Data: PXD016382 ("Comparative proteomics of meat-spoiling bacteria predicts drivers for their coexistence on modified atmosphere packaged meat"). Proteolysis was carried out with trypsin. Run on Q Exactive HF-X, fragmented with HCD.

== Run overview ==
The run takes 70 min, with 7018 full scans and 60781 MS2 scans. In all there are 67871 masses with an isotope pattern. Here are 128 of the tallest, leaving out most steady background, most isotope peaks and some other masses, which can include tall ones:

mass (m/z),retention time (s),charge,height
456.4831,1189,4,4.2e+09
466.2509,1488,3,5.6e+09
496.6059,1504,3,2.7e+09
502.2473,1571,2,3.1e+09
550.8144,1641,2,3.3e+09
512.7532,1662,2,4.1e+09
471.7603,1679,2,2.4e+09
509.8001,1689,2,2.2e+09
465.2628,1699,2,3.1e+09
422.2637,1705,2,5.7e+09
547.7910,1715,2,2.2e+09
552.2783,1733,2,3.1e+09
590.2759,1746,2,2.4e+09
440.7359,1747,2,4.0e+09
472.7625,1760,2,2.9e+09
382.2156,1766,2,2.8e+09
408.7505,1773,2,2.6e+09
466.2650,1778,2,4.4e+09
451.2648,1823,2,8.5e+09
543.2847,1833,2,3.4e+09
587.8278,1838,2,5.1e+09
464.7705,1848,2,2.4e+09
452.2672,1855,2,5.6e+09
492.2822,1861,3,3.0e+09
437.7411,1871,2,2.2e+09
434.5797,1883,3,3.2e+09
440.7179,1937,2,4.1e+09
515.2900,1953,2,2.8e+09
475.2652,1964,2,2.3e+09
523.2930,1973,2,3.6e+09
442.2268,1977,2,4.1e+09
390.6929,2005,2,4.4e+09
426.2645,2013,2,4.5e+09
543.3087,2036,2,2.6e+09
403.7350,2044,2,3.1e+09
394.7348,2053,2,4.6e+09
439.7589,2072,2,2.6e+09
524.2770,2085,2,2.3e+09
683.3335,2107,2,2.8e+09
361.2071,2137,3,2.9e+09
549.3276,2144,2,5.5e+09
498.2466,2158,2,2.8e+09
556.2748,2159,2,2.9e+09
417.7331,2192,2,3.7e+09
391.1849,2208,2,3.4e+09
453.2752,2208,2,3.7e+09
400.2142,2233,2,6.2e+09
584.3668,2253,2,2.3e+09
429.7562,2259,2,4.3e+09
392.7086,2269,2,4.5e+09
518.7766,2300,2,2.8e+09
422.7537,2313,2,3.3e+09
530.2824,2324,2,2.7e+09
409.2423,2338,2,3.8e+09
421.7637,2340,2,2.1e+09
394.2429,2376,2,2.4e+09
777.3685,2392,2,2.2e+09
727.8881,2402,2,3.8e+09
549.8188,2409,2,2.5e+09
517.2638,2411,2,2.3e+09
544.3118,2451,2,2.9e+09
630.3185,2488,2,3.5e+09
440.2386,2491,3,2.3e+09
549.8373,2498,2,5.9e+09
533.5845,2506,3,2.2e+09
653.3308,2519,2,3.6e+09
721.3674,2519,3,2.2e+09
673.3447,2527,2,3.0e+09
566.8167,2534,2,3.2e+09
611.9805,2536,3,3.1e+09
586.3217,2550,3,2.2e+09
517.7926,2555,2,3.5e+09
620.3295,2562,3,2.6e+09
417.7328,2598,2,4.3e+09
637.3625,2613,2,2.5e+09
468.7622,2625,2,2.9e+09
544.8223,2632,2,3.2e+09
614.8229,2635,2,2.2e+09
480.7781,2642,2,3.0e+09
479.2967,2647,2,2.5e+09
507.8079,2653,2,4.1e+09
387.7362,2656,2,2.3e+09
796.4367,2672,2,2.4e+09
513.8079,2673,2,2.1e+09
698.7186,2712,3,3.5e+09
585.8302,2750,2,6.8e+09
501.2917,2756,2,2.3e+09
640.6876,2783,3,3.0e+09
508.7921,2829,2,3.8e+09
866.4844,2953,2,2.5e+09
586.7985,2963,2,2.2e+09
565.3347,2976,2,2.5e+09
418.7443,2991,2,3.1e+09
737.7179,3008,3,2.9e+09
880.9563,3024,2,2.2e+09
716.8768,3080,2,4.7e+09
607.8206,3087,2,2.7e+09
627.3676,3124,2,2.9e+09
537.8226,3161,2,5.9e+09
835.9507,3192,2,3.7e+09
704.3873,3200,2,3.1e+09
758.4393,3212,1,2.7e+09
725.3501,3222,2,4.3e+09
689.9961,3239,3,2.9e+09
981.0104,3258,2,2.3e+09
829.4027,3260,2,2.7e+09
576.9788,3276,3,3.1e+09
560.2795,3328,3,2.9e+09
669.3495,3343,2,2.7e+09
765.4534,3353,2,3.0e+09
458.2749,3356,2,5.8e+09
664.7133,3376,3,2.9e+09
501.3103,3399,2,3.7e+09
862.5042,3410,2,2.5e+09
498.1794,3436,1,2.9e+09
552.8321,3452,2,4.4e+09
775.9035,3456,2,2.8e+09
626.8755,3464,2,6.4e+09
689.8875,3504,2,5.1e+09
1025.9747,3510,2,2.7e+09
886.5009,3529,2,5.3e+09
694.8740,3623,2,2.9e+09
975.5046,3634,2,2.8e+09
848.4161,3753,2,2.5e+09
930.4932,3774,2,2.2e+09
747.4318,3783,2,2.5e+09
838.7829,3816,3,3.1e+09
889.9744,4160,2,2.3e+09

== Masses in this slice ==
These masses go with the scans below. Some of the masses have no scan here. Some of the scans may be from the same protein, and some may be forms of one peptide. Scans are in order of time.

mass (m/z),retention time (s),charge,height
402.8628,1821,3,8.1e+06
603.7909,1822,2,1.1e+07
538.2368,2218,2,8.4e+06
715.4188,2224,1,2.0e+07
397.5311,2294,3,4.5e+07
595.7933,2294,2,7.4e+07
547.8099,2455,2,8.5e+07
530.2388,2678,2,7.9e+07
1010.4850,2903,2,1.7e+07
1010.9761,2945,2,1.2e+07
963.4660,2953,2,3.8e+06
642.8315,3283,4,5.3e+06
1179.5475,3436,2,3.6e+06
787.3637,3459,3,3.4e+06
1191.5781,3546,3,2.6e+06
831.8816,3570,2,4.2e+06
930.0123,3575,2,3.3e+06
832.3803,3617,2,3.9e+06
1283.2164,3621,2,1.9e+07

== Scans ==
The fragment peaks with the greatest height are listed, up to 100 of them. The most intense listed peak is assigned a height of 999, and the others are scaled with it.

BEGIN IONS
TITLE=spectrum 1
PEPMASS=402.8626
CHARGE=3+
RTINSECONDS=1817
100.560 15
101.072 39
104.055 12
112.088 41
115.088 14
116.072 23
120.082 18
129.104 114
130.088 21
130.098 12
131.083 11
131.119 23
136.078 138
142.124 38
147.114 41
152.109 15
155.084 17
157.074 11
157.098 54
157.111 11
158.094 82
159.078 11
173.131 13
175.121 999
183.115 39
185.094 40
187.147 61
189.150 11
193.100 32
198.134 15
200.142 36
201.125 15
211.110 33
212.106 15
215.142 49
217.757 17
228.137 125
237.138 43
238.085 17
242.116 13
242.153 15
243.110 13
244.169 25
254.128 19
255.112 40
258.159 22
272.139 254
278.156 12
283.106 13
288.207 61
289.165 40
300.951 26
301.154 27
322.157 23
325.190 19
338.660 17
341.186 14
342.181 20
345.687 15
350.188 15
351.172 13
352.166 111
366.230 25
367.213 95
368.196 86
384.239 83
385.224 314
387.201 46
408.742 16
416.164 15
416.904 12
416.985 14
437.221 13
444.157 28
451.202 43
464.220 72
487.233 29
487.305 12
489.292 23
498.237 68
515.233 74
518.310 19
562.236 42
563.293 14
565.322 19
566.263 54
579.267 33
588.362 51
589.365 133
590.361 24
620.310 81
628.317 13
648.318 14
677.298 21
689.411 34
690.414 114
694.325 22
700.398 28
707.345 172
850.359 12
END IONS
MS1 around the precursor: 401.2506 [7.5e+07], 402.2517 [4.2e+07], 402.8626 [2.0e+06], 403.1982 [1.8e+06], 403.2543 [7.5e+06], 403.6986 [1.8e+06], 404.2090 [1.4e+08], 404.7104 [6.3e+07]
Sequence: VHDYLQEM[+15.9949]R 99%
Source protein: Alpha-glucosidase (KII88_07555, A0AB35G0W7)
Labelled peaks: 101.072: imm Q, 104.055: imm M, 112.088: imm R-NH3, 136.078: imm Y, 157.111: y(1)-H2O, 158.094: y(1)-NH3, 175.121: y(1), 237.138: b(2), 258.159: y(2)-CH4SO, 322.157: y(2), 352.166: b(3), 387.201: y(3)-CH4SO, 416.164: int(HDY), 451.202: y(3), 487.233: a(4), 515.233: b(4), 562.236: y(4)-NH3, 579.267: y(4), 628.317: b(5)

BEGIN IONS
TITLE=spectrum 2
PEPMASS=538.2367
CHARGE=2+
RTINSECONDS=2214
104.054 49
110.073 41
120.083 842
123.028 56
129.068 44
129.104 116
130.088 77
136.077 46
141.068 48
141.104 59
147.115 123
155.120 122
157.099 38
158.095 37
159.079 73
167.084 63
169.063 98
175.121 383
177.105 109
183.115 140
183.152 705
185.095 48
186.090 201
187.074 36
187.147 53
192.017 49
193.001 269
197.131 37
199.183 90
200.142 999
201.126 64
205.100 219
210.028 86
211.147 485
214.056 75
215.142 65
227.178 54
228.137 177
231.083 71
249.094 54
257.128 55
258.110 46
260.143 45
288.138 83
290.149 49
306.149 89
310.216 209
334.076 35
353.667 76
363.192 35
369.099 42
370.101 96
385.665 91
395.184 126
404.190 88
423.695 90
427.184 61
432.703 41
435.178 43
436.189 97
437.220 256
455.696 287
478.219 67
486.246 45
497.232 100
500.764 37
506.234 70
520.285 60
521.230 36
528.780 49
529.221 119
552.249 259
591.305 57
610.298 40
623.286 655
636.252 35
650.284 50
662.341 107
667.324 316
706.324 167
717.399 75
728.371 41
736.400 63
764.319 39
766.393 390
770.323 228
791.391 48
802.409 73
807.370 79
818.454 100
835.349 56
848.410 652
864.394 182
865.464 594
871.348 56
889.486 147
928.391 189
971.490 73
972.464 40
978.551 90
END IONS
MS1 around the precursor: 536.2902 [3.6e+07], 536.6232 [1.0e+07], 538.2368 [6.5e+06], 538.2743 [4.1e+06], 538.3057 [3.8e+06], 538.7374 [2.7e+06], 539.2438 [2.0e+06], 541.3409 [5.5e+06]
Sequence: FGTM[+15.9949]ADFDR 99%
Source protein: Alpha-glucosidase (KII88_07555, A0AB35G0W7)
Labelled peaks: 104.054: imm M, 120.083: imm F, 158.095: y(1)-NH3, 175.121: y(1), 177.105: a(2), 205.100: b(2), 288.138: b(3)-H2O, 290.149: y(2), 306.149: b(3), 353.667: y(6)-CH4SO^2, 385.665: y(6)^2, 404.190: y(7)-CH4SO^2, 427.184: y(7)-H2O^2, 435.178: b(4)-H2O, 436.189: y(7)^2, 437.220: y(3), 455.696: y(8)-H2O^2, 506.234: prec-CH4SO^2, 552.249: y(4), 623.286: y(5), 706.324: y(6)-CH4SO, 770.323: y(6), 807.370: y(7)-CH4SO, 864.394: y(8)-CH4SO, 928.391: y(8)

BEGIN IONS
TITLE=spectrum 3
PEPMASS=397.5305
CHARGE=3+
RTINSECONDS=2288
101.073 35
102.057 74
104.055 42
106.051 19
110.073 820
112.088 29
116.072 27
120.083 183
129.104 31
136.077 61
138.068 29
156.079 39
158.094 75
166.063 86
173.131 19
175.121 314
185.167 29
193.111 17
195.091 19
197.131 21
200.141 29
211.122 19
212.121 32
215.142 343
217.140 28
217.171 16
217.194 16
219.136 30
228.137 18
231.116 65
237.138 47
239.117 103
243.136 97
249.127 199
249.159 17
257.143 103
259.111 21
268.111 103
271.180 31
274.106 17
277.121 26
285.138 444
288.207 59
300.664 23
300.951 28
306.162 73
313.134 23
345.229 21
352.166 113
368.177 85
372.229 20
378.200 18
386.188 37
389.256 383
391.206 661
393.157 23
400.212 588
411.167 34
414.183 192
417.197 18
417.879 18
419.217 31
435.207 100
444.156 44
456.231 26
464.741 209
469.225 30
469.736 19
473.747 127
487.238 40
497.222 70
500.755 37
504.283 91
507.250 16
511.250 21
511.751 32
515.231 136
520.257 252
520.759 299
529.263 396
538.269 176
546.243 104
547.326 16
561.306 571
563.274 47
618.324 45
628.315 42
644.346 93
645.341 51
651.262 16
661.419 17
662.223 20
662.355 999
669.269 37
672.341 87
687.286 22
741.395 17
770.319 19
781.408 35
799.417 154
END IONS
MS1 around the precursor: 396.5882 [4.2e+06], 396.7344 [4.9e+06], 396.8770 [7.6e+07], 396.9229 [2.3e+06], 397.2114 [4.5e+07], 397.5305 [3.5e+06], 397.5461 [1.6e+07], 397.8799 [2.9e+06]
Compared with scan 1, this peptide measures about 16.00 Da lighter. The peaks in common include that scan's b(2), b(3), b(4), b(5) and y(1). Moved by the same mass: that scan's y(2) to 306.162, y(3) to 435.207, y(4) to 563.274.
Sequence: VHDYLQEMR 99%
Source protein: Alpha-glucosidase (KII88_07555, A0AB35G0W7)
Labelled peaks: 101.073: imm Q, 102.057: imm E, 104.055: imm M, 110.073: imm H, 112.088: imm R-NH3, 136.077: imm Y, 158.094: y(1)-NH3, 175.121: y(1), 237.138: b(2), 306.162: y(2), 352.166: b(3), 417.197: y(3)-H2O, 435.207: y(3), 487.238: a(4), 497.222: b(4)-H2O, 515.231: b(4), 546.243: y(4)-NH3, 563.274: y(4), 628.315: b(5)
Probably mixed in: IEFHTGDTLR (3+), giving 243.136: b(2), 288.207: y(2), 389.256: y(3), 504.283: y(4), 561.306: y(5), 662.355: y(6), 799.417: y(7)

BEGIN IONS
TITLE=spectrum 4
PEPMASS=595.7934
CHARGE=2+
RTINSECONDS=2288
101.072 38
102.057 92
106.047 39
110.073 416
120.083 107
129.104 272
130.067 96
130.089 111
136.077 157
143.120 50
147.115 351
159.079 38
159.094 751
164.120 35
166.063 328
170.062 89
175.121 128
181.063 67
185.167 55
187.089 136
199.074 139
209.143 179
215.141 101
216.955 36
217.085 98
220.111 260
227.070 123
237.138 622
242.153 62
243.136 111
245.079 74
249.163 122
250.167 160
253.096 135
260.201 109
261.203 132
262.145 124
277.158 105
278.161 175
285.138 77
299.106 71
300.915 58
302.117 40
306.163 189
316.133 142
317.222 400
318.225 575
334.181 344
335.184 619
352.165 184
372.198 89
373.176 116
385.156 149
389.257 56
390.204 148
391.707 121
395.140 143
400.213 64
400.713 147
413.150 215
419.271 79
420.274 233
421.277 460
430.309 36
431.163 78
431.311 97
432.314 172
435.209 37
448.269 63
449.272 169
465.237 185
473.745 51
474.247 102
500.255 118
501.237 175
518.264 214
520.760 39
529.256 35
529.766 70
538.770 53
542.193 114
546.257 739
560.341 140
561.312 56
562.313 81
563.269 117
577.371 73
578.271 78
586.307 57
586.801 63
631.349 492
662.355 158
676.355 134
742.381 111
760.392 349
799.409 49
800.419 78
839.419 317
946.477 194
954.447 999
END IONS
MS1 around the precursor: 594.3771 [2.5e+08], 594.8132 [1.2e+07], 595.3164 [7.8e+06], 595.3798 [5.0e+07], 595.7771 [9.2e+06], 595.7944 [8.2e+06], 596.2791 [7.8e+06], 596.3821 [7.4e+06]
Same neutral mass as scan 3, in a different charge state and at about the same time. The peaks in common include that scan's b(2), b(3), y(1), y(2), y(3) and y(4).
Sequence: VHDYLQEMR 99%
Source protein: Alpha-glucosidase (KII88_07555, A0AB35G0W7)
Labelled peaks: 101.072: imm Q, 102.057: imm E, 110.073: imm H, 136.077: imm Y, 175.121: y(1), 209.143: a(2), 237.138: b(2), 306.163: y(2), 352.165: b(3), 435.209: y(3), 546.257: y(8)^2, 563.269: y(4), 676.355: y(5), 839.419: y(6), 954.447: y(7)
Probably mixed in: EDWELQQDK (2+), giving 147.115: y(1), 245.079: b(2), 262.145: y(2), 390.204: y(3), 431.163: b(3), 518.264: y(4), 631.349: y(5), 760.392: y(6), 946.477: y(7)

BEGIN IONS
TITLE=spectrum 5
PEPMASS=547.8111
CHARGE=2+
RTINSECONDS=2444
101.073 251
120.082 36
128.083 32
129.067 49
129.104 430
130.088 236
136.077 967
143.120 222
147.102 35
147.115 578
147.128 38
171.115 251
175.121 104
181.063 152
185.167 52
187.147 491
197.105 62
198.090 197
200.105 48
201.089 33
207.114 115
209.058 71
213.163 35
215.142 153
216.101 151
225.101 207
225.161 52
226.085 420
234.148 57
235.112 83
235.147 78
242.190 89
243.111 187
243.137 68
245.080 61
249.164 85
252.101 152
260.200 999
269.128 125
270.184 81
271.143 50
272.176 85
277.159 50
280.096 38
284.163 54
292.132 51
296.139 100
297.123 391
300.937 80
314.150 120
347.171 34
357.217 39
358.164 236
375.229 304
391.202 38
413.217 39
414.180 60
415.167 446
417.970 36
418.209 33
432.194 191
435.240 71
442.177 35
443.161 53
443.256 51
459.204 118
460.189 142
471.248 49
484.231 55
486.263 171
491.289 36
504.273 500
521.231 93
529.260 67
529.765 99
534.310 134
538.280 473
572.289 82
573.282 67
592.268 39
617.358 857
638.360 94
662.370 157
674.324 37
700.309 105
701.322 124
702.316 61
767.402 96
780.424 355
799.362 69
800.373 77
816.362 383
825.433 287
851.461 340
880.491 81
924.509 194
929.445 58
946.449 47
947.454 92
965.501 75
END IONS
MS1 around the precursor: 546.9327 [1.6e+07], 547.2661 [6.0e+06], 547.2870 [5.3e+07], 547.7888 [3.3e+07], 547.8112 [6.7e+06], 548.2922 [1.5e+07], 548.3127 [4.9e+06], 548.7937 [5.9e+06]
Sequence: AVVYQVYPR 99%
Source protein: Alpha-glucosidase (KII88_07555, A0AB35G0W7)
Labelled peaks: 101.073: imm Q, 136.077: imm Y, 143.120: a(2), 171.115: b(2), 175.121: y(1), 242.190: a(3), 270.184: b(3), 272.176: y(2), 413.217: y(6)^2, 418.209: y(3)-NH3, 435.240: y(3), 534.310: y(4), 662.370: y(5), 825.433: y(6), 924.509: y(7)
Probably mixed in: QNAYIEDLK (2+), giving 147.115: y(1), 243.111: b(2), 260.200: y(2), 314.150: b(3), 375.229: y(3), 504.273: y(4), 617.358: y(5), 780.424: y(6), 851.461: y(7), 947.454: b(8), 965.501: y(8)

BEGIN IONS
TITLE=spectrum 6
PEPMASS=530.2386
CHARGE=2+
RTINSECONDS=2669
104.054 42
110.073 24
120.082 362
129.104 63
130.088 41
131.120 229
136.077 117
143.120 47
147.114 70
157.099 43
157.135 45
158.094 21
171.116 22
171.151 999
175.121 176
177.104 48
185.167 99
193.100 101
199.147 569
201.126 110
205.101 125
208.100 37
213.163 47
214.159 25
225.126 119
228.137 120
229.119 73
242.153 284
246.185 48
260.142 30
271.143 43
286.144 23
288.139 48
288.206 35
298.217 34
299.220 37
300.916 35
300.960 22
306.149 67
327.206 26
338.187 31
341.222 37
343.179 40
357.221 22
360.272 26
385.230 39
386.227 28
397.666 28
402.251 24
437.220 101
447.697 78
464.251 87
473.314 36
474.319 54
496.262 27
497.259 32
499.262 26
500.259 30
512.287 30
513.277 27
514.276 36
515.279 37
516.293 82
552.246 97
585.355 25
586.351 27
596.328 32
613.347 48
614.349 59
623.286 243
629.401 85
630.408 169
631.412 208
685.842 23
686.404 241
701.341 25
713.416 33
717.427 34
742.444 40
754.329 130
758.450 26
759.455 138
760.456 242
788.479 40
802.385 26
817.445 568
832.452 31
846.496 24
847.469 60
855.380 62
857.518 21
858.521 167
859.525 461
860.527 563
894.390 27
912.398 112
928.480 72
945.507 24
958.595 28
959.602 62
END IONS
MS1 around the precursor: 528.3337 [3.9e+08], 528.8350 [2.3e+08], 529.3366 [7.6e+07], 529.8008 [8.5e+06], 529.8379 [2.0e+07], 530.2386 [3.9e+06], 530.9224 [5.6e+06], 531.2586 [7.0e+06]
Compared with scan 2, the neutral mass is about 16.00 Da lighter. Shared peaks include that scan's b(2), b(3), y(1), y(3), y(4) and y(5). Shifted by that mass: that scan's y(6) to 754.329, y(8) to 912.398.
Sequence: FGTMADFDR 99%
Source protein: Alpha-glucosidase (KII88_07555, A0AB35G0W7)
Labelled peaks: 104.054: imm M, 120.082: imm F, 158.094: y(1)-NH3, 175.121: y(1), 177.104: a(2), 205.101: b(2), 288.139: b(3)-H2O, 306.149: b(3), 437.220: y(3), 447.697: y(8)-H2O^2, 552.246: y(4), 623.286: y(5), 754.329: y(6), 855.380: y(7), 894.390: y(8)-H2O, 912.398: y(8)

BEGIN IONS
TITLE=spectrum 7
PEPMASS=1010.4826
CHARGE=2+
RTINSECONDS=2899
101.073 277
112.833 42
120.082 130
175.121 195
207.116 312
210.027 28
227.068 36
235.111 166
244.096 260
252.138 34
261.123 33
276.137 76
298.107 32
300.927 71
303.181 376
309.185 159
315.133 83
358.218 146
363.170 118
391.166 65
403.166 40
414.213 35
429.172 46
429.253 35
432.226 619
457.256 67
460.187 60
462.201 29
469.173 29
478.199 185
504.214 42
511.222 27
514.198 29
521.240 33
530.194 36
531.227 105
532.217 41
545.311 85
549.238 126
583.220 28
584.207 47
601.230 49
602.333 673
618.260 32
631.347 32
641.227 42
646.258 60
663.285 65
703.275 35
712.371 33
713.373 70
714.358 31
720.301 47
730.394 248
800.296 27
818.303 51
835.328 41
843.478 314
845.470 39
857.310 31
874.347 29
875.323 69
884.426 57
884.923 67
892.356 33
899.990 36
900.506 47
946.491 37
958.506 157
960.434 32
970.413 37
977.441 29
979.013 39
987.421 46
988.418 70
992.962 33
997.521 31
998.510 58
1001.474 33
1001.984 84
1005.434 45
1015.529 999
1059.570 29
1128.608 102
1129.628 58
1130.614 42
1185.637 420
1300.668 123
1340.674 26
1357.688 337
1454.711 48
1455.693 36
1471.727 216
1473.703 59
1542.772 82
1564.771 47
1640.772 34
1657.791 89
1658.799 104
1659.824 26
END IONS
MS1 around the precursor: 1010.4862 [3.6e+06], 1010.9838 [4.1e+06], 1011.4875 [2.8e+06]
Sequence: SFQDANGDGIGDLQGIEQR 99%
Source protein: Alpha-glucosidase (KII88_07555, A0AB35G0W7)
Labelled peaks: 101.073: imm Q, 120.082: imm F, 175.121: y(1), 207.116: a(2), 235.111: b(2), 244.096: int(QD), 276.137: int(FQ), 303.181: y(2), 315.133: int(QDA), 363.170: b(3), 391.166: int(FQD), 414.213: y(3)-H2O, 432.226: y(3), 460.187: b(4)-H2O, 462.201: int(FQDA), 478.199: b(4), 521.240: a(5), 531.227: b(5)-H2O, 545.311: y(4), 549.238: b(5), 602.333: y(5), 646.258: b(6)-NH3, 663.285: b(6), 703.275: b(7)-NH3, 713.373: y(6)-NH3, 720.301: b(7), 730.394: y(6), 818.303: b(8)-NH3, 835.328: b(8), 843.478: y(7), 874.347: b(9)-H2O, 875.323: b(9)-NH3, 884.426: y(17)-H2O^2, 884.923: y(17)-NH3^2, 892.356: b(9), 958.506: y(8), 977.441: a(10), 987.421: b(10)-H2O, 988.418: b(10)-NH3, 997.521: y(9)-H2O, 998.510: y(9)-NH3, 1001.474: prec-H2O^2, 1005.434: b(10), 1015.529: y(9), 1128.608: y(10), 1185.637: y(11), 1300.668: y(12), 1357.688: y(13), 1454.711: y(14)-NH3, 1471.727: y(14), 1542.772: y(15), 1640.772: y(16)-NH3, 1657.791: y(16), 1658.799: y(16)+i

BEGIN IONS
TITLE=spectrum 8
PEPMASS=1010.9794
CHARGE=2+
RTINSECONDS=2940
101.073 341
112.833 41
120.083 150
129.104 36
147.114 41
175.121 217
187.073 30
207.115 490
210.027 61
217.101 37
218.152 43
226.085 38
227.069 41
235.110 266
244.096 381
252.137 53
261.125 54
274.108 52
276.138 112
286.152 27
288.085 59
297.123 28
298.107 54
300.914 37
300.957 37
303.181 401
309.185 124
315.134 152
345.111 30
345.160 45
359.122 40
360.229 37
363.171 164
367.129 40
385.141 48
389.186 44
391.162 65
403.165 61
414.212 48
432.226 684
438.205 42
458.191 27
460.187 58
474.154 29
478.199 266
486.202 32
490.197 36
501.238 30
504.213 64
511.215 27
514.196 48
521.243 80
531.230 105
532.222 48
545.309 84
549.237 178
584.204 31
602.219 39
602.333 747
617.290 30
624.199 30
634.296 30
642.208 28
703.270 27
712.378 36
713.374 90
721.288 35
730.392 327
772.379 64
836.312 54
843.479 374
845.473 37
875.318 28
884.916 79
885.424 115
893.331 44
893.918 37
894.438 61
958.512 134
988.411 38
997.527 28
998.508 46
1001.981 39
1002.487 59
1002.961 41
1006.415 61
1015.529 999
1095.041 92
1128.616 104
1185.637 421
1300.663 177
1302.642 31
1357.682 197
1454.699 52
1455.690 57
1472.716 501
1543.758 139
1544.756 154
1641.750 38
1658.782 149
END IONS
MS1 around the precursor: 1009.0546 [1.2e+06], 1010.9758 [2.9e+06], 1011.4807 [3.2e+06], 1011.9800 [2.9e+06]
Compared with scan 7, the neutral mass is about 0.99 Da heavier. Shared peaks include that scan's y(6), y(7), y(8), y(9), y(10), y(11), y(12) and y(13). Shifted by that mass: scan 7's b(7) to 721.288, b(8) to 836.312, b(9) to 893.331, b(10) to 1006.415, y(14) to 1472.716.
Sequence: SFQDAN[+0.9840]GDGIGDLQGIEQR 99%
Source protein: Alpha-glucosidase (KII88_07555, A0AB35G0W7)
Labelled peaks: 101.073: imm Q, 120.083: imm F, 175.121: y(1), 187.073: int(DA), 207.115: a(2), 217.101: b(2)-H2O, 235.110: b(2), 244.096: int(QD), 276.138: int(FQ), 286.152: y(2)-NH3, 288.085: int(N[+0.9840]GD), 303.181: y(2), 315.134: int(QDA), 345.111: int(N[+0.9840]GDG), 345.160: b(3)-H2O, 359.122: int(DAN[+0.9840]G), 363.171: b(3), 414.212: y(3)-H2O, 432.226: y(3), 460.187: b(4)-H2O, 478.199: b(4), 521.243: a(5), 531.230: b(5)-H2O, 545.309: y(4), 549.237: b(5), 602.333: y(5), 703.270: b(7)-H2O, 712.378: y(6)-H2O, 721.288: b(7), 730.392: y(6), 772.379: y(15)^2, 836.312: b(8), 843.479: y(7), 884.916: y(17)-H2O^2, 885.424: y(17)-H2O^2+i, 893.331: b(9), 893.918: y(17)^2, 958.512: y(8), 988.411: b(10)-H2O, 997.527: y(9)-H2O, 998.508: y(9)-NH3, 1006.415: b(10), 1015.529: y(9), 1128.616: y(10), 1185.637: y(11), 1300.663: y(12), 1357.682: y(13), 1454.699: y(14)-H2O, 1455.690: y(14)-NH3, 1472.716: y(14), 1543.758: y(15), 1544.756: y(15)+i, 1641.750: y(16)-NH3, 1658.782: y(16)

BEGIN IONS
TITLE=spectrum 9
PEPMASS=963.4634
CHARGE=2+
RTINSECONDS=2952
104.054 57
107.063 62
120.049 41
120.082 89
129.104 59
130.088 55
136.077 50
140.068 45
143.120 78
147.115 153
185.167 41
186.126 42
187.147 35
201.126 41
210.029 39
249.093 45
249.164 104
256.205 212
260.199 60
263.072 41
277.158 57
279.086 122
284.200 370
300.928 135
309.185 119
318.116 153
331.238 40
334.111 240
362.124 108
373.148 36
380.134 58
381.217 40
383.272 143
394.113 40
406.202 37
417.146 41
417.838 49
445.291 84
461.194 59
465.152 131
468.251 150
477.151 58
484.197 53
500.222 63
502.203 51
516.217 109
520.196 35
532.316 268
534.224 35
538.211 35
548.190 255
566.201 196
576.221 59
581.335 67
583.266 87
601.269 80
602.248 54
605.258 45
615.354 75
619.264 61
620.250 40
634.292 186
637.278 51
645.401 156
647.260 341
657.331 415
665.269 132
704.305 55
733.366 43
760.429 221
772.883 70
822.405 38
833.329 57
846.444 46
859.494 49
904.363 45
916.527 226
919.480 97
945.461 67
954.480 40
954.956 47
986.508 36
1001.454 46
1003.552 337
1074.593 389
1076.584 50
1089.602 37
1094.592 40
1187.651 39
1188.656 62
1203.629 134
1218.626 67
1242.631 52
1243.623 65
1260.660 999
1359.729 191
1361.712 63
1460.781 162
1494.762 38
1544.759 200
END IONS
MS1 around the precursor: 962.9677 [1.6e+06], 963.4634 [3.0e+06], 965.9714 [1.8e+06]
Sequence: ADMM[+15.9949]TVGEASGVDISNAIK with an M+1 precursor 60% or ADM[+15.9949]MTVGEASGVDISNAIK with an M+1 precursor 40%
Positional isomers that this scan does not fully resolve.
Source protein: Alpha-glucosidase (KII88_07555, A0AB35G0W7)
Labelled peaks (best match): 104.054: imm M, 129.104: y(1)-H2O, 130.088: y(1)-NH3, 147.115: y(1), 201.126: int(TV), 249.093: int(M[+15.9949]T), 260.199: y(2), 279.086: int(MM[+15.9949]), 318.116: b(3), 331.238: y(3), 362.124: int(MM[+15.9949]T-H2O), 380.134: int(MM[+15.9949]T), 394.113: int(DMM[+15.9949]), 465.152: b(4), 502.203: b(5)-CH4SO, 532.316: y(5), 538.211: a(5), 548.190: b(5)-H2O, 566.201: b(5), 601.269: b(6)-CH4SO, 637.278: a(6), 645.401: y(6), 647.260: b(6)-H2O, 665.269: b(6), 760.429: y(7), 833.329: b(8)-H2O, 859.494: y(8), 904.363: b(9)-H2O, 916.527: y(9), 1003.552: y(10), 1074.593: y(11), 1203.629: y(12), 1243.623: y(13)-NH3, 1260.660: y(13), 1359.729: y(14), 1460.781: y(15)

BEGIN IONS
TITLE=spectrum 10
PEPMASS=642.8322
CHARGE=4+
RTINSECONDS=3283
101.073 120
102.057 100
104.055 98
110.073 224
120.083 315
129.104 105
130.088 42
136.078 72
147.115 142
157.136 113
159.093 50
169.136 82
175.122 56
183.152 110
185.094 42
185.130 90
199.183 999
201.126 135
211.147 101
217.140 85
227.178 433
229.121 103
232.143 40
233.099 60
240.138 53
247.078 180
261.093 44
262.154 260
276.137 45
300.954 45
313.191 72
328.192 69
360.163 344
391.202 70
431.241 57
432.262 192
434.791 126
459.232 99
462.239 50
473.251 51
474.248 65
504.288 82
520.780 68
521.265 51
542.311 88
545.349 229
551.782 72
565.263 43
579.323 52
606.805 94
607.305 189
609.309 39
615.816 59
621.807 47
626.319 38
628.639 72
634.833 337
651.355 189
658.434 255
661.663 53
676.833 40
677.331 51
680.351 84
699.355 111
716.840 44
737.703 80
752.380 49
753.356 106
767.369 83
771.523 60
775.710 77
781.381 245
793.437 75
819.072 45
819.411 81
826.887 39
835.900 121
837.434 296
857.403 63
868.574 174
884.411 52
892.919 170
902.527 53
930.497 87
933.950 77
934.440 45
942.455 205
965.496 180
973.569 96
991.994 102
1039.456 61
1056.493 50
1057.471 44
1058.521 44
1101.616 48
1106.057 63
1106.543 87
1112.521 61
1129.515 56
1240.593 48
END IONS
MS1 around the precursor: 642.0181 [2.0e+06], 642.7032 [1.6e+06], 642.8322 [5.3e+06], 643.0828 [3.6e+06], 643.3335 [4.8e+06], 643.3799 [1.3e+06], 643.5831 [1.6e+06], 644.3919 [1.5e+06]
Sequence: ILMDLVVNHTSDQHQWFIESR 99%
Source protein: Alpha-glucosidase (KII88_07555, A0AB35G0W7)
Labelled peaks: 101.073: imm Q, 102.057: imm E, 104.055: imm M, 110.073: imm H, 120.083: imm F, 159.093: imm W, 175.122: y(1), 199.183: a(2), 201.126: int(DL-CO), 227.178: b(2), 229.121: int(DL), 247.078: int(MD), 262.154: y(2), 313.191: int(VVN), 328.192: int(DLV), 360.163: int(LMD), 391.202: y(3), 459.232: int(MDLV), 473.251: b(4), 474.248: y(7)-H2O^2, 504.288: y(4), 551.782: y(8)^2, 606.805: y(9)-H2O^2, 607.305: y(9)-NH3^2, 615.816: y(9)^2, 628.639: y(15)^3, 651.355: y(5), 661.663: y(16)^3, 699.355: y(17)^3, 716.840: y(11)^2, 737.703: y(18)^3, 767.369: y(12)^2, 781.381: y(19)^3, 819.072: y(20)^3, 819.411: y(20)^3+i, 826.887: y(13)-H2O^2, 835.900: y(13)^2, 837.434: y(6), 884.411: y(14)-NH3^2, 892.919: y(14)^2, 933.950: y(15)-NH3^2, 942.455: y(15)^2, 965.496: y(7), 991.994: y(16)^2, 1106.057: y(18)^2
Probably mixed in: QKYGFSSEEPIILSLGR (3+), giving 232.143: y(2), 432.262: y(4), 545.349: y(5), 658.434: y(6), 771.523: y(7), 868.574: y(8)

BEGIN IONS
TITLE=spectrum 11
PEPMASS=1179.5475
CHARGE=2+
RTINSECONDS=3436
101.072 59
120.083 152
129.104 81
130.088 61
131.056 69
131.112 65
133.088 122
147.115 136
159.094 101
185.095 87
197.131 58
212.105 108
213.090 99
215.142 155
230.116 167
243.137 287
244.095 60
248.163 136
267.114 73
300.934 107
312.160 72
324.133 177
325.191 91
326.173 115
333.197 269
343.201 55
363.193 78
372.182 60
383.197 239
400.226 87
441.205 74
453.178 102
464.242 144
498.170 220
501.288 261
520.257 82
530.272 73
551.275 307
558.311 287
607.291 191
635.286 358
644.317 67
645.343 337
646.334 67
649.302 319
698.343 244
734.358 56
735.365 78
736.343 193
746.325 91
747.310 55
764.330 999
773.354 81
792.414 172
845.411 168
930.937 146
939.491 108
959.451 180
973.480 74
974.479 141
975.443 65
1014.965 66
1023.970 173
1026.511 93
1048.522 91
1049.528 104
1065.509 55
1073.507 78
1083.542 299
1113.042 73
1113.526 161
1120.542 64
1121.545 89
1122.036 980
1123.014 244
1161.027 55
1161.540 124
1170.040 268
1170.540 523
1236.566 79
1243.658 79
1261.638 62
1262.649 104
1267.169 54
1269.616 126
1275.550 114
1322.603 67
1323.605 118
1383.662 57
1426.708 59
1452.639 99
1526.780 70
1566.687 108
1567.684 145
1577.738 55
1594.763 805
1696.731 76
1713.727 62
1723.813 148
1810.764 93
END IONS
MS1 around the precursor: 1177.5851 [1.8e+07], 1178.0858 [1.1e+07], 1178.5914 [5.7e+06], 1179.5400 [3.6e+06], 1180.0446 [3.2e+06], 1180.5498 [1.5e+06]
Sequence: DPVEGHEPNNWGSFFSGPAWK 99%
Source protein: Alpha-glucosidase (KII88_07555, A0AB35G0W7)
Labelled peaks: 120.083: imm F, 129.104: y(1)-H2O, 130.088: y(1)-NH3, 147.115: y(1), 159.094: imm W, 185.095: a(2), 197.131: int(PV), 212.105: int(PN), 213.090: b(2), 267.114: int(HE), 312.160: b(3), 324.133: int(EGH), 326.173: int(PVE), 333.197: y(2), 383.197: int(PVEG), 441.205: b(4), 453.178: int(EGHE), 501.288: y(4), 520.257: int(PVEGH), 558.311: y(5), 607.291: a(6), 635.286: b(6), 645.343: y(6), 649.302: int(PVEGHE), 746.325: b(7)-H2O, 764.330: b(7), 792.414: y(7), 930.937: y(16)^2, 939.491: y(8), 959.451: y(17)^2, 1014.965: y(18)-H2O^2, 1023.970: y(18)^2, 1026.511: y(9), 1073.507: y(19)^2, 1083.542: y(10), 1113.526: y(20)-NH3^2, 1122.036: y(20)^2, 1170.540: prec-H2O^2, 1269.616: y(11), 1275.550: b(11), 1383.662: y(12), 1566.687: b(14), 1567.684: b(14)+i, 1577.738: y(14)-NH3, 1594.763: y(14), 1696.731: b(15)-NH3, 1723.813: y(15)
Probably mixed in: QTLGFNEDESDFQFFSSETK (2+), giving 230.116: b(2), 248.163: y(2), 343.201: b(3), 400.226: b(4), 464.242: y(4), 551.275: y(5), 698.343: y(6), 845.411: y(7), 973.480: y(8), 1120.542: y(9), 1322.603: y(11)

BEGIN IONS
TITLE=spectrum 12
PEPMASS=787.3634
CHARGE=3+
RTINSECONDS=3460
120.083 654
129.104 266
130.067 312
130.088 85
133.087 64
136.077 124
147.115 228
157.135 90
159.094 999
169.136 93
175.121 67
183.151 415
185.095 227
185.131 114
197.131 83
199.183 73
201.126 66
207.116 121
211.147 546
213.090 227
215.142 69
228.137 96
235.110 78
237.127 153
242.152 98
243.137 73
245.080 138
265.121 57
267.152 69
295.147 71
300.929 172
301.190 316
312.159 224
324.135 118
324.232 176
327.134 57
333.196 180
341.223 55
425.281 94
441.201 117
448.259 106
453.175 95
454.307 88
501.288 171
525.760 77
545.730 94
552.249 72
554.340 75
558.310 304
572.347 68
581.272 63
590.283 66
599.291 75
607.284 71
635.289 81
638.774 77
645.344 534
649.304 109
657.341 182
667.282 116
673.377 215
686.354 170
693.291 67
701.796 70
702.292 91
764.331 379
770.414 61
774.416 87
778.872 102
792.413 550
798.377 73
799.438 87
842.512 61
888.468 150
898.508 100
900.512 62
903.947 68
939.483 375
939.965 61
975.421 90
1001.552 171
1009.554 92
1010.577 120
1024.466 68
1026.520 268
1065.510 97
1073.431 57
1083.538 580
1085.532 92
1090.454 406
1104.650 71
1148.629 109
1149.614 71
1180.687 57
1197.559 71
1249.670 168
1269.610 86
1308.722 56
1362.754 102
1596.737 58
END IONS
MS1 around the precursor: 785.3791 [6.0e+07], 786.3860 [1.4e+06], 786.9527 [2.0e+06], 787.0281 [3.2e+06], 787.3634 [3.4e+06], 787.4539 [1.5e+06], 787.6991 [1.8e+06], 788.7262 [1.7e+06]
Sequence: DPVEGHEPNN[+0.9840]WGSFFSGPAWK with an M+1 precursor 75% or DPVEGHEPN[+0.9840]NWGSFFSGPAWK with an M+1 precursor 15%
Source protein: Alpha-glucosidase (KII88_07555, A0AB35G0W7)
Labelled peaks (best match): 120.083: imm F, 129.104: y(1)-H2O, 130.088: y(1)-NH3, 147.115: y(1), 159.094: imm W, 169.136: int(PV-CO), 185.095: a(2), 197.131: int(PV), 207.116: int(SF-CO), 213.090: b(2), 235.110: int(SF), 267.152: int(FF-CO), 295.147: int(FF), 312.159: b(3), 324.135: int(EGH), 327.134: int(PNN[+0.9840]), 333.196: y(2), 441.201: b(4), 453.175: int(EGHE), 501.288: y(4), 545.730: b(10)^2, 558.310: y(5), 635.289: b(6), 638.774: b(11)^2, 645.344: y(6), 649.304: int(PVEGHE), 667.282: b(12)^2, 701.796: b(13)-H2O^2, 702.292: b(13)-NH3^2, 764.331: b(7), 792.413: y(7), 798.377: y(14)^2, 939.483: y(8), 975.421: b(9), 1024.466: y(18)^2, 1026.520: y(9), 1073.431: b(10)-NH3, 1083.538: y(10), 1090.454: b(10), 1269.610: y(11)

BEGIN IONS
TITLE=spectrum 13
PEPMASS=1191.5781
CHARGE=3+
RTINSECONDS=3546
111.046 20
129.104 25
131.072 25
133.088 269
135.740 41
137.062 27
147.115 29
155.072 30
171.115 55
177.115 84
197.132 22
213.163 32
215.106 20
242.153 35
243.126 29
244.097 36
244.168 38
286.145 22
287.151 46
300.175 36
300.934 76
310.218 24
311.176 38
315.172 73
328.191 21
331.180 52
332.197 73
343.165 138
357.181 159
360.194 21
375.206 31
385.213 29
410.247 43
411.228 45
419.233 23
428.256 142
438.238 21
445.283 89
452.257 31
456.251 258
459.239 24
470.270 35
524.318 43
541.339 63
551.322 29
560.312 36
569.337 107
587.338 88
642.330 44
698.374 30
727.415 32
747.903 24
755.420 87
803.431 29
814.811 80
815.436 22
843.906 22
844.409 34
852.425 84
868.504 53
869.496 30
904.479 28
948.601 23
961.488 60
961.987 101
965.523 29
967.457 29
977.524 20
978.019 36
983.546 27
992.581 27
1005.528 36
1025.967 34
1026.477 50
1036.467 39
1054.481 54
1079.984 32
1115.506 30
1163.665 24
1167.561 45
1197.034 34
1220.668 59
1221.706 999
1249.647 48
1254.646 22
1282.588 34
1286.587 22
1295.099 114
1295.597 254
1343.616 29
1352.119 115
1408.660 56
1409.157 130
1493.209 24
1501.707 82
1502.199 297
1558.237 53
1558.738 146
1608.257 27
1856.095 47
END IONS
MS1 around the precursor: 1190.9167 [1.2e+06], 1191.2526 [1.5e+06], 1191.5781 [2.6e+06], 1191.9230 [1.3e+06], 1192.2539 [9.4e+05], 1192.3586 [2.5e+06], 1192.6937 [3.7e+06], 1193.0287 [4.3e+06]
Sequence: LGADVIWLN[+0.9840]PVYASPDKDNGYDISDYEDINAK with an M+1 precursor 80% or LGADVIWLNPVYASPDKDNGYDISDYEDINAK with an M+2 precursor 10%
A deamidated peptide is hard to tell from a heavier isotope of the unmodified one.
Source protein: Alpha-glucosidase (KII88_07555, A0AB35G0W7)
Labelled peaks (best match): 129.104: y(1)-H2O, 147.115: y(1), 171.115: b(2), 242.153: b(3), 244.097: int(GAD), 286.145: int(ADV), 315.172: y(3)-NH3, 328.191: int(DVI), 332.197: y(3), 343.165: int(DIN), 357.181: b(4), 360.194: int(PVY), 428.256: y(4)-NH3, 438.238: b(5)-H2O, 445.283: y(4), 456.251: b(5), 541.339: a(6), 551.322: b(6)-H2O, 560.312: y(5), 569.337: b(6), 755.420: b(7), 852.425: y(7), 868.504: b(8), 965.523: b(9)-H2O, 967.457: y(8), 1036.467: y(18)^2, 1054.481: y(9), 1079.984: y(19)^2, 1115.506: y(20)^2, 1167.561: y(10), 1197.034: y(21)^2, 1282.588: y(11), 1286.587: y(23)-NH3^2, 1295.099: y(23)^2, 1295.597: y(23)^2+i, 1343.616: y(24)-H2O^2, 1409.157: y(25)^2, 1502.199: y(26)^2, 1558.738: y(27)^2

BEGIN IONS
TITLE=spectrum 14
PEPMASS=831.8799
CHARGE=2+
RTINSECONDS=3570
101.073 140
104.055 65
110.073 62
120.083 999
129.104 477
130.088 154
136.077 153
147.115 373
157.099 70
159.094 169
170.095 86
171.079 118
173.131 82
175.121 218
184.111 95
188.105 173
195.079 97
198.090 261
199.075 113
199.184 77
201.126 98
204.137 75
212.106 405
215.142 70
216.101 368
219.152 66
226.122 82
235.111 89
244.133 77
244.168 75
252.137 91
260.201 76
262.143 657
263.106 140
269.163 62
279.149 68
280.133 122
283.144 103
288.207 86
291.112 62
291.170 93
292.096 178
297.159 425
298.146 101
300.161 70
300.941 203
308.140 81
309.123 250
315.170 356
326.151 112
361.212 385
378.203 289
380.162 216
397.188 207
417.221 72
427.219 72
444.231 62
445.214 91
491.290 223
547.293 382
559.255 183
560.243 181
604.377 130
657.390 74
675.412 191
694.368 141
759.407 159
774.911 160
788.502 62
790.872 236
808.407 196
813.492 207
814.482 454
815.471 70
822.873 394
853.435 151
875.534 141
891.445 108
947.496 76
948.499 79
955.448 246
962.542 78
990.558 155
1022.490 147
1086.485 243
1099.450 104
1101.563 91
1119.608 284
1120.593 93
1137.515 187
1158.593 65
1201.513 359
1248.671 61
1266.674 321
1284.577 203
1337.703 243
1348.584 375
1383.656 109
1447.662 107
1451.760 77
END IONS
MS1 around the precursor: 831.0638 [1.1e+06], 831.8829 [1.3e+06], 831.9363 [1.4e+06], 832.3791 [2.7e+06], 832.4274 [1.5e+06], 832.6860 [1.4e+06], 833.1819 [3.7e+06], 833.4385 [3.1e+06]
Sequence: QSVFDMM[+15.9949]NFWVDK 98%
Source protein: Alpha-glucosidase (KII88_07555, A0AB35G0W7)
Labelled peaks: 101.073: a(1), 104.055: imm M, 120.083: imm F, 129.104: y(1)-H2O, 130.088: y(1)-NH3, 147.115: y(1), 159.094: imm W, 188.105: a(2), 198.090: b(2)-H2O, 199.075: b(2)-NH3, 216.101: b(2), 235.111: int(FD-CO), 244.133: y(2)-H2O, 262.143: y(2), 263.106: int(FD), 297.159: b(3)-H2O, 298.146: b(3)-NH3, 315.170: b(3), 361.212: y(3), 444.231: b(4)-H2O, 445.214: b(4)-NH3, 547.293: y(4), 559.255: b(5)-H2O, 560.243: b(5)-NH3, 694.368: y(5), 808.407: y(6), 822.873: prec-H2O^2, 891.445: y(7)-CH4SO, 955.448: y(7), 1022.490: y(8)-CH4SO, 1086.485: y(8), 1137.515: y(9)-CH4SO, 1201.513: y(9), 1348.584: y(10), 1383.656: y(11)-CH4SO, 1447.662: y(11)

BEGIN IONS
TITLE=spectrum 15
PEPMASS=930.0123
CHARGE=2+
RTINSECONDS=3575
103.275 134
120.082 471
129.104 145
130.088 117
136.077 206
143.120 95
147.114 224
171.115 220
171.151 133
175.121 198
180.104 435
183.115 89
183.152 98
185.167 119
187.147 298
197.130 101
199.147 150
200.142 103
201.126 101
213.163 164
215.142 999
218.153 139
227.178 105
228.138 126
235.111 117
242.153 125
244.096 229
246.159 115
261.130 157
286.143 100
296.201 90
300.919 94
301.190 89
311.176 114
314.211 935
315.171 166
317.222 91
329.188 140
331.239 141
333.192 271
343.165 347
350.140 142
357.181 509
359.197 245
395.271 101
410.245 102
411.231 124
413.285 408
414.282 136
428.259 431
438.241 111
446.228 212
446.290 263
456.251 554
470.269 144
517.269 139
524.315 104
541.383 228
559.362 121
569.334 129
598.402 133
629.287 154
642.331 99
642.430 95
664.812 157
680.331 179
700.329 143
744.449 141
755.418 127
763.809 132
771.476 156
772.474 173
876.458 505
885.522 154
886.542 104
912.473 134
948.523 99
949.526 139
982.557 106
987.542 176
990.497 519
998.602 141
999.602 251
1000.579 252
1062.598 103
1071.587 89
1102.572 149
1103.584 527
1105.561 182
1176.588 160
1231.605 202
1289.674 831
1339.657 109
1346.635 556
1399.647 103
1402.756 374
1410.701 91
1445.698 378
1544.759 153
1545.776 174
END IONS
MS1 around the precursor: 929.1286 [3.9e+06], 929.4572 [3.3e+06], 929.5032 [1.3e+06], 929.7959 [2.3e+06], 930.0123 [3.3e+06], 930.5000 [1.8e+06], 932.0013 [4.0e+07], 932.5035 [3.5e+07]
Sequence: LGADVIWLNPVYASPDK with an M+1 precursor 90%
Source protein: Alpha-glucosidase (KII88_07555, A0AB35G0W7)
Labelled peaks: 129.104: y(1)-H2O, 130.088: y(1)-NH3, 136.077: imm Y, 143.120: a(2), 147.114: y(1), 171.115: b(2), 242.153: b(3), 244.096: int(GAD), 286.143: int(ADV), 311.176: int(NPV), 329.188: a(4), 343.165: int(GADV), 357.181: b(4), 359.197: y(3), 428.259: a(5), 438.241: b(5)-H2O, 446.228: y(4), 456.251: b(5), 517.269: y(5), 569.334: b(6), 680.331: y(6), 755.418: b(7), 876.458: y(8), 982.557: b(9), 990.497: y(9), 1103.584: y(10), 1289.674: y(11), 1402.756: y(12)

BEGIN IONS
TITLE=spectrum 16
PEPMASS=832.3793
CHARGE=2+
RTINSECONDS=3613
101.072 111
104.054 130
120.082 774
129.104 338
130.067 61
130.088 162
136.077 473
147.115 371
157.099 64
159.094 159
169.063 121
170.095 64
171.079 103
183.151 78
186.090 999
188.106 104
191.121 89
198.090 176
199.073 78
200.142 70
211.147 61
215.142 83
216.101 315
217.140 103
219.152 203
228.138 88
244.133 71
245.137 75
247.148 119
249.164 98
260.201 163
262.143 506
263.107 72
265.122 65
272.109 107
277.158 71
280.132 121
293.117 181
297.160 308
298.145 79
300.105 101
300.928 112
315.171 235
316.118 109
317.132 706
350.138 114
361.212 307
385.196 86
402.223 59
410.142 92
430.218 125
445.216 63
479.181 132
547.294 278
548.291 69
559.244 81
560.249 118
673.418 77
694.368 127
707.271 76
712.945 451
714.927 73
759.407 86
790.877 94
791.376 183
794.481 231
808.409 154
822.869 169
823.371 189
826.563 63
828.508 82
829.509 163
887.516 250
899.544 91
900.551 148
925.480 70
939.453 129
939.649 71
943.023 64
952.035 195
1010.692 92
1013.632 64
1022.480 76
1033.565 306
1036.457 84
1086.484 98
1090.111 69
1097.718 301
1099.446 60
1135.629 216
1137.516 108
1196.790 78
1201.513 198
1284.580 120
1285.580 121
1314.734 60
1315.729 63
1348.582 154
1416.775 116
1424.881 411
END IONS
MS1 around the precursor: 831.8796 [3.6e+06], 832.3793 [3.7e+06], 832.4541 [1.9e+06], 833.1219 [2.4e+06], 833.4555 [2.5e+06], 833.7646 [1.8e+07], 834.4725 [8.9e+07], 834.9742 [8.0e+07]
Sequence: QSVFDM[+15.9949]MNFWVDK with an M+1 precursor 98%
Source protein: Alpha-glucosidase (KII88_07555, A0AB35G0W7)
Labelled peaks: 101.072: a(1), 104.054: imm M, 120.082: imm F, 129.104: y(1)-H2O, 130.088: y(1)-NH3, 147.115: y(1), 159.094: imm W, 188.106: a(2), 198.090: b(2)-H2O, 199.073: b(2)-NH3, 216.101: b(2), 244.133: y(2)-H2O, 262.143: y(2), 297.160: b(3)-H2O, 298.145: b(3)-NH3, 315.171: b(3), 361.212: y(3), 410.142: int(FDM[+15.9949]), 445.216: b(4)-NH3, 547.294: y(4), 694.368: y(5), 791.376: y(6)-NH3, 808.409: y(6), 822.869: prec-H2O^2, 823.371: prec-NH3^2, 939.453: y(7), 1086.484: y(8), 1099.446: b(9)-NH3, 1137.516: y(9)-CH4SO, 1201.513: y(9), 1284.580: y(10)-CH4SO, 1285.580: y(10)-CH4SO+i, 1348.582: y(10)

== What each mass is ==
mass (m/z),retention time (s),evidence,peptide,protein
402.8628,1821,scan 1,VHDYLQEM[+15.9949]R,Alpha-glucosidase (A0AB35G0W7)
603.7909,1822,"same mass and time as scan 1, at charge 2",VHDYLQEM[+15.9949]R,Alpha-glucosidase (A0AB35G0W7)
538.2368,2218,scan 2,FGTM[+15.9949]ADFDR,Alpha-glucosidase (A0AB35G0W7)
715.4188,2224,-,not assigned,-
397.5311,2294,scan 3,VHDYLQEMR,Alpha-glucosidase (A0AB35G0W7)
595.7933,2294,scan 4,VHDYLQEMR,Alpha-glucosidase (A0AB35G0W7)
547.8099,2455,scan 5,AVVYQVYPR,Alpha-glucosidase (A0AB35G0W7)
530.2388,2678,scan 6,FGTMADFDR,Alpha-glucosidase (A0AB35G0W7)
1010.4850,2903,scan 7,SFQDANGDGIGDLQGIEQR,Alpha-glucosidase (A0AB35G0W7)
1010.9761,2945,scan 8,SFQDAN[+0.9840]GDGIGDLQGIEQR,Alpha-glucosidase (A0AB35G0W7)
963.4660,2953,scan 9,ADMM[+15.9949]TVGEASGVDISNAIK with an M+1 precursor (site uncertain),Alpha-glucosidase (A0AB35G0W7)
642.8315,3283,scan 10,ILMDLVVNHTSDQHQWFIESR,Alpha-glucosidase (A0AB35G0W7)
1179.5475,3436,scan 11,DPVEGHEPNNWGSFFSGPAWK,Alpha-glucosidase (A0AB35G0W7)
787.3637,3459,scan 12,DPVEGHEPNN[+0.9840]WGSFFSGPAWK with an M+1 precursor (uncertain),Alpha-glucosidase (A0AB35G0W7)
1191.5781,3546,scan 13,LGADVIWLN[+0.9840]PVYASPDKDNGYDISDYEDINAK with an M+1 precursor (uncertain),Alpha-glucosidase (A0AB35G0W7)
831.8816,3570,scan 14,QSVFDMM[+15.9949]NFWVDK,Alpha-glucosidase (A0AB35G0W7)
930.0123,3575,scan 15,LGADVIWLNPVYASPDK with an M+1 precursor,Alpha-glucosidase (A0AB35G0W7)
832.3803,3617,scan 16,QSVFDM[+15.9949]MNFWVDK with an M+1 precursor,Alpha-glucosidase (A0AB35G0W7)
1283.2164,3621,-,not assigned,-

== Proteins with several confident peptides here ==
- Scans 1, 2, 3, 4, 5, 6, 7, 8, 9, 10, 11, 12, 13, 14, 15 and 16: 10 peptides of Alpha-glucosidase (KII88_07555, A0AB35G0W7). These scans cover residues 11-38, 45-85, 97-117, 132-152, 181-193, 236-244 and 251-269 of its 558 residues.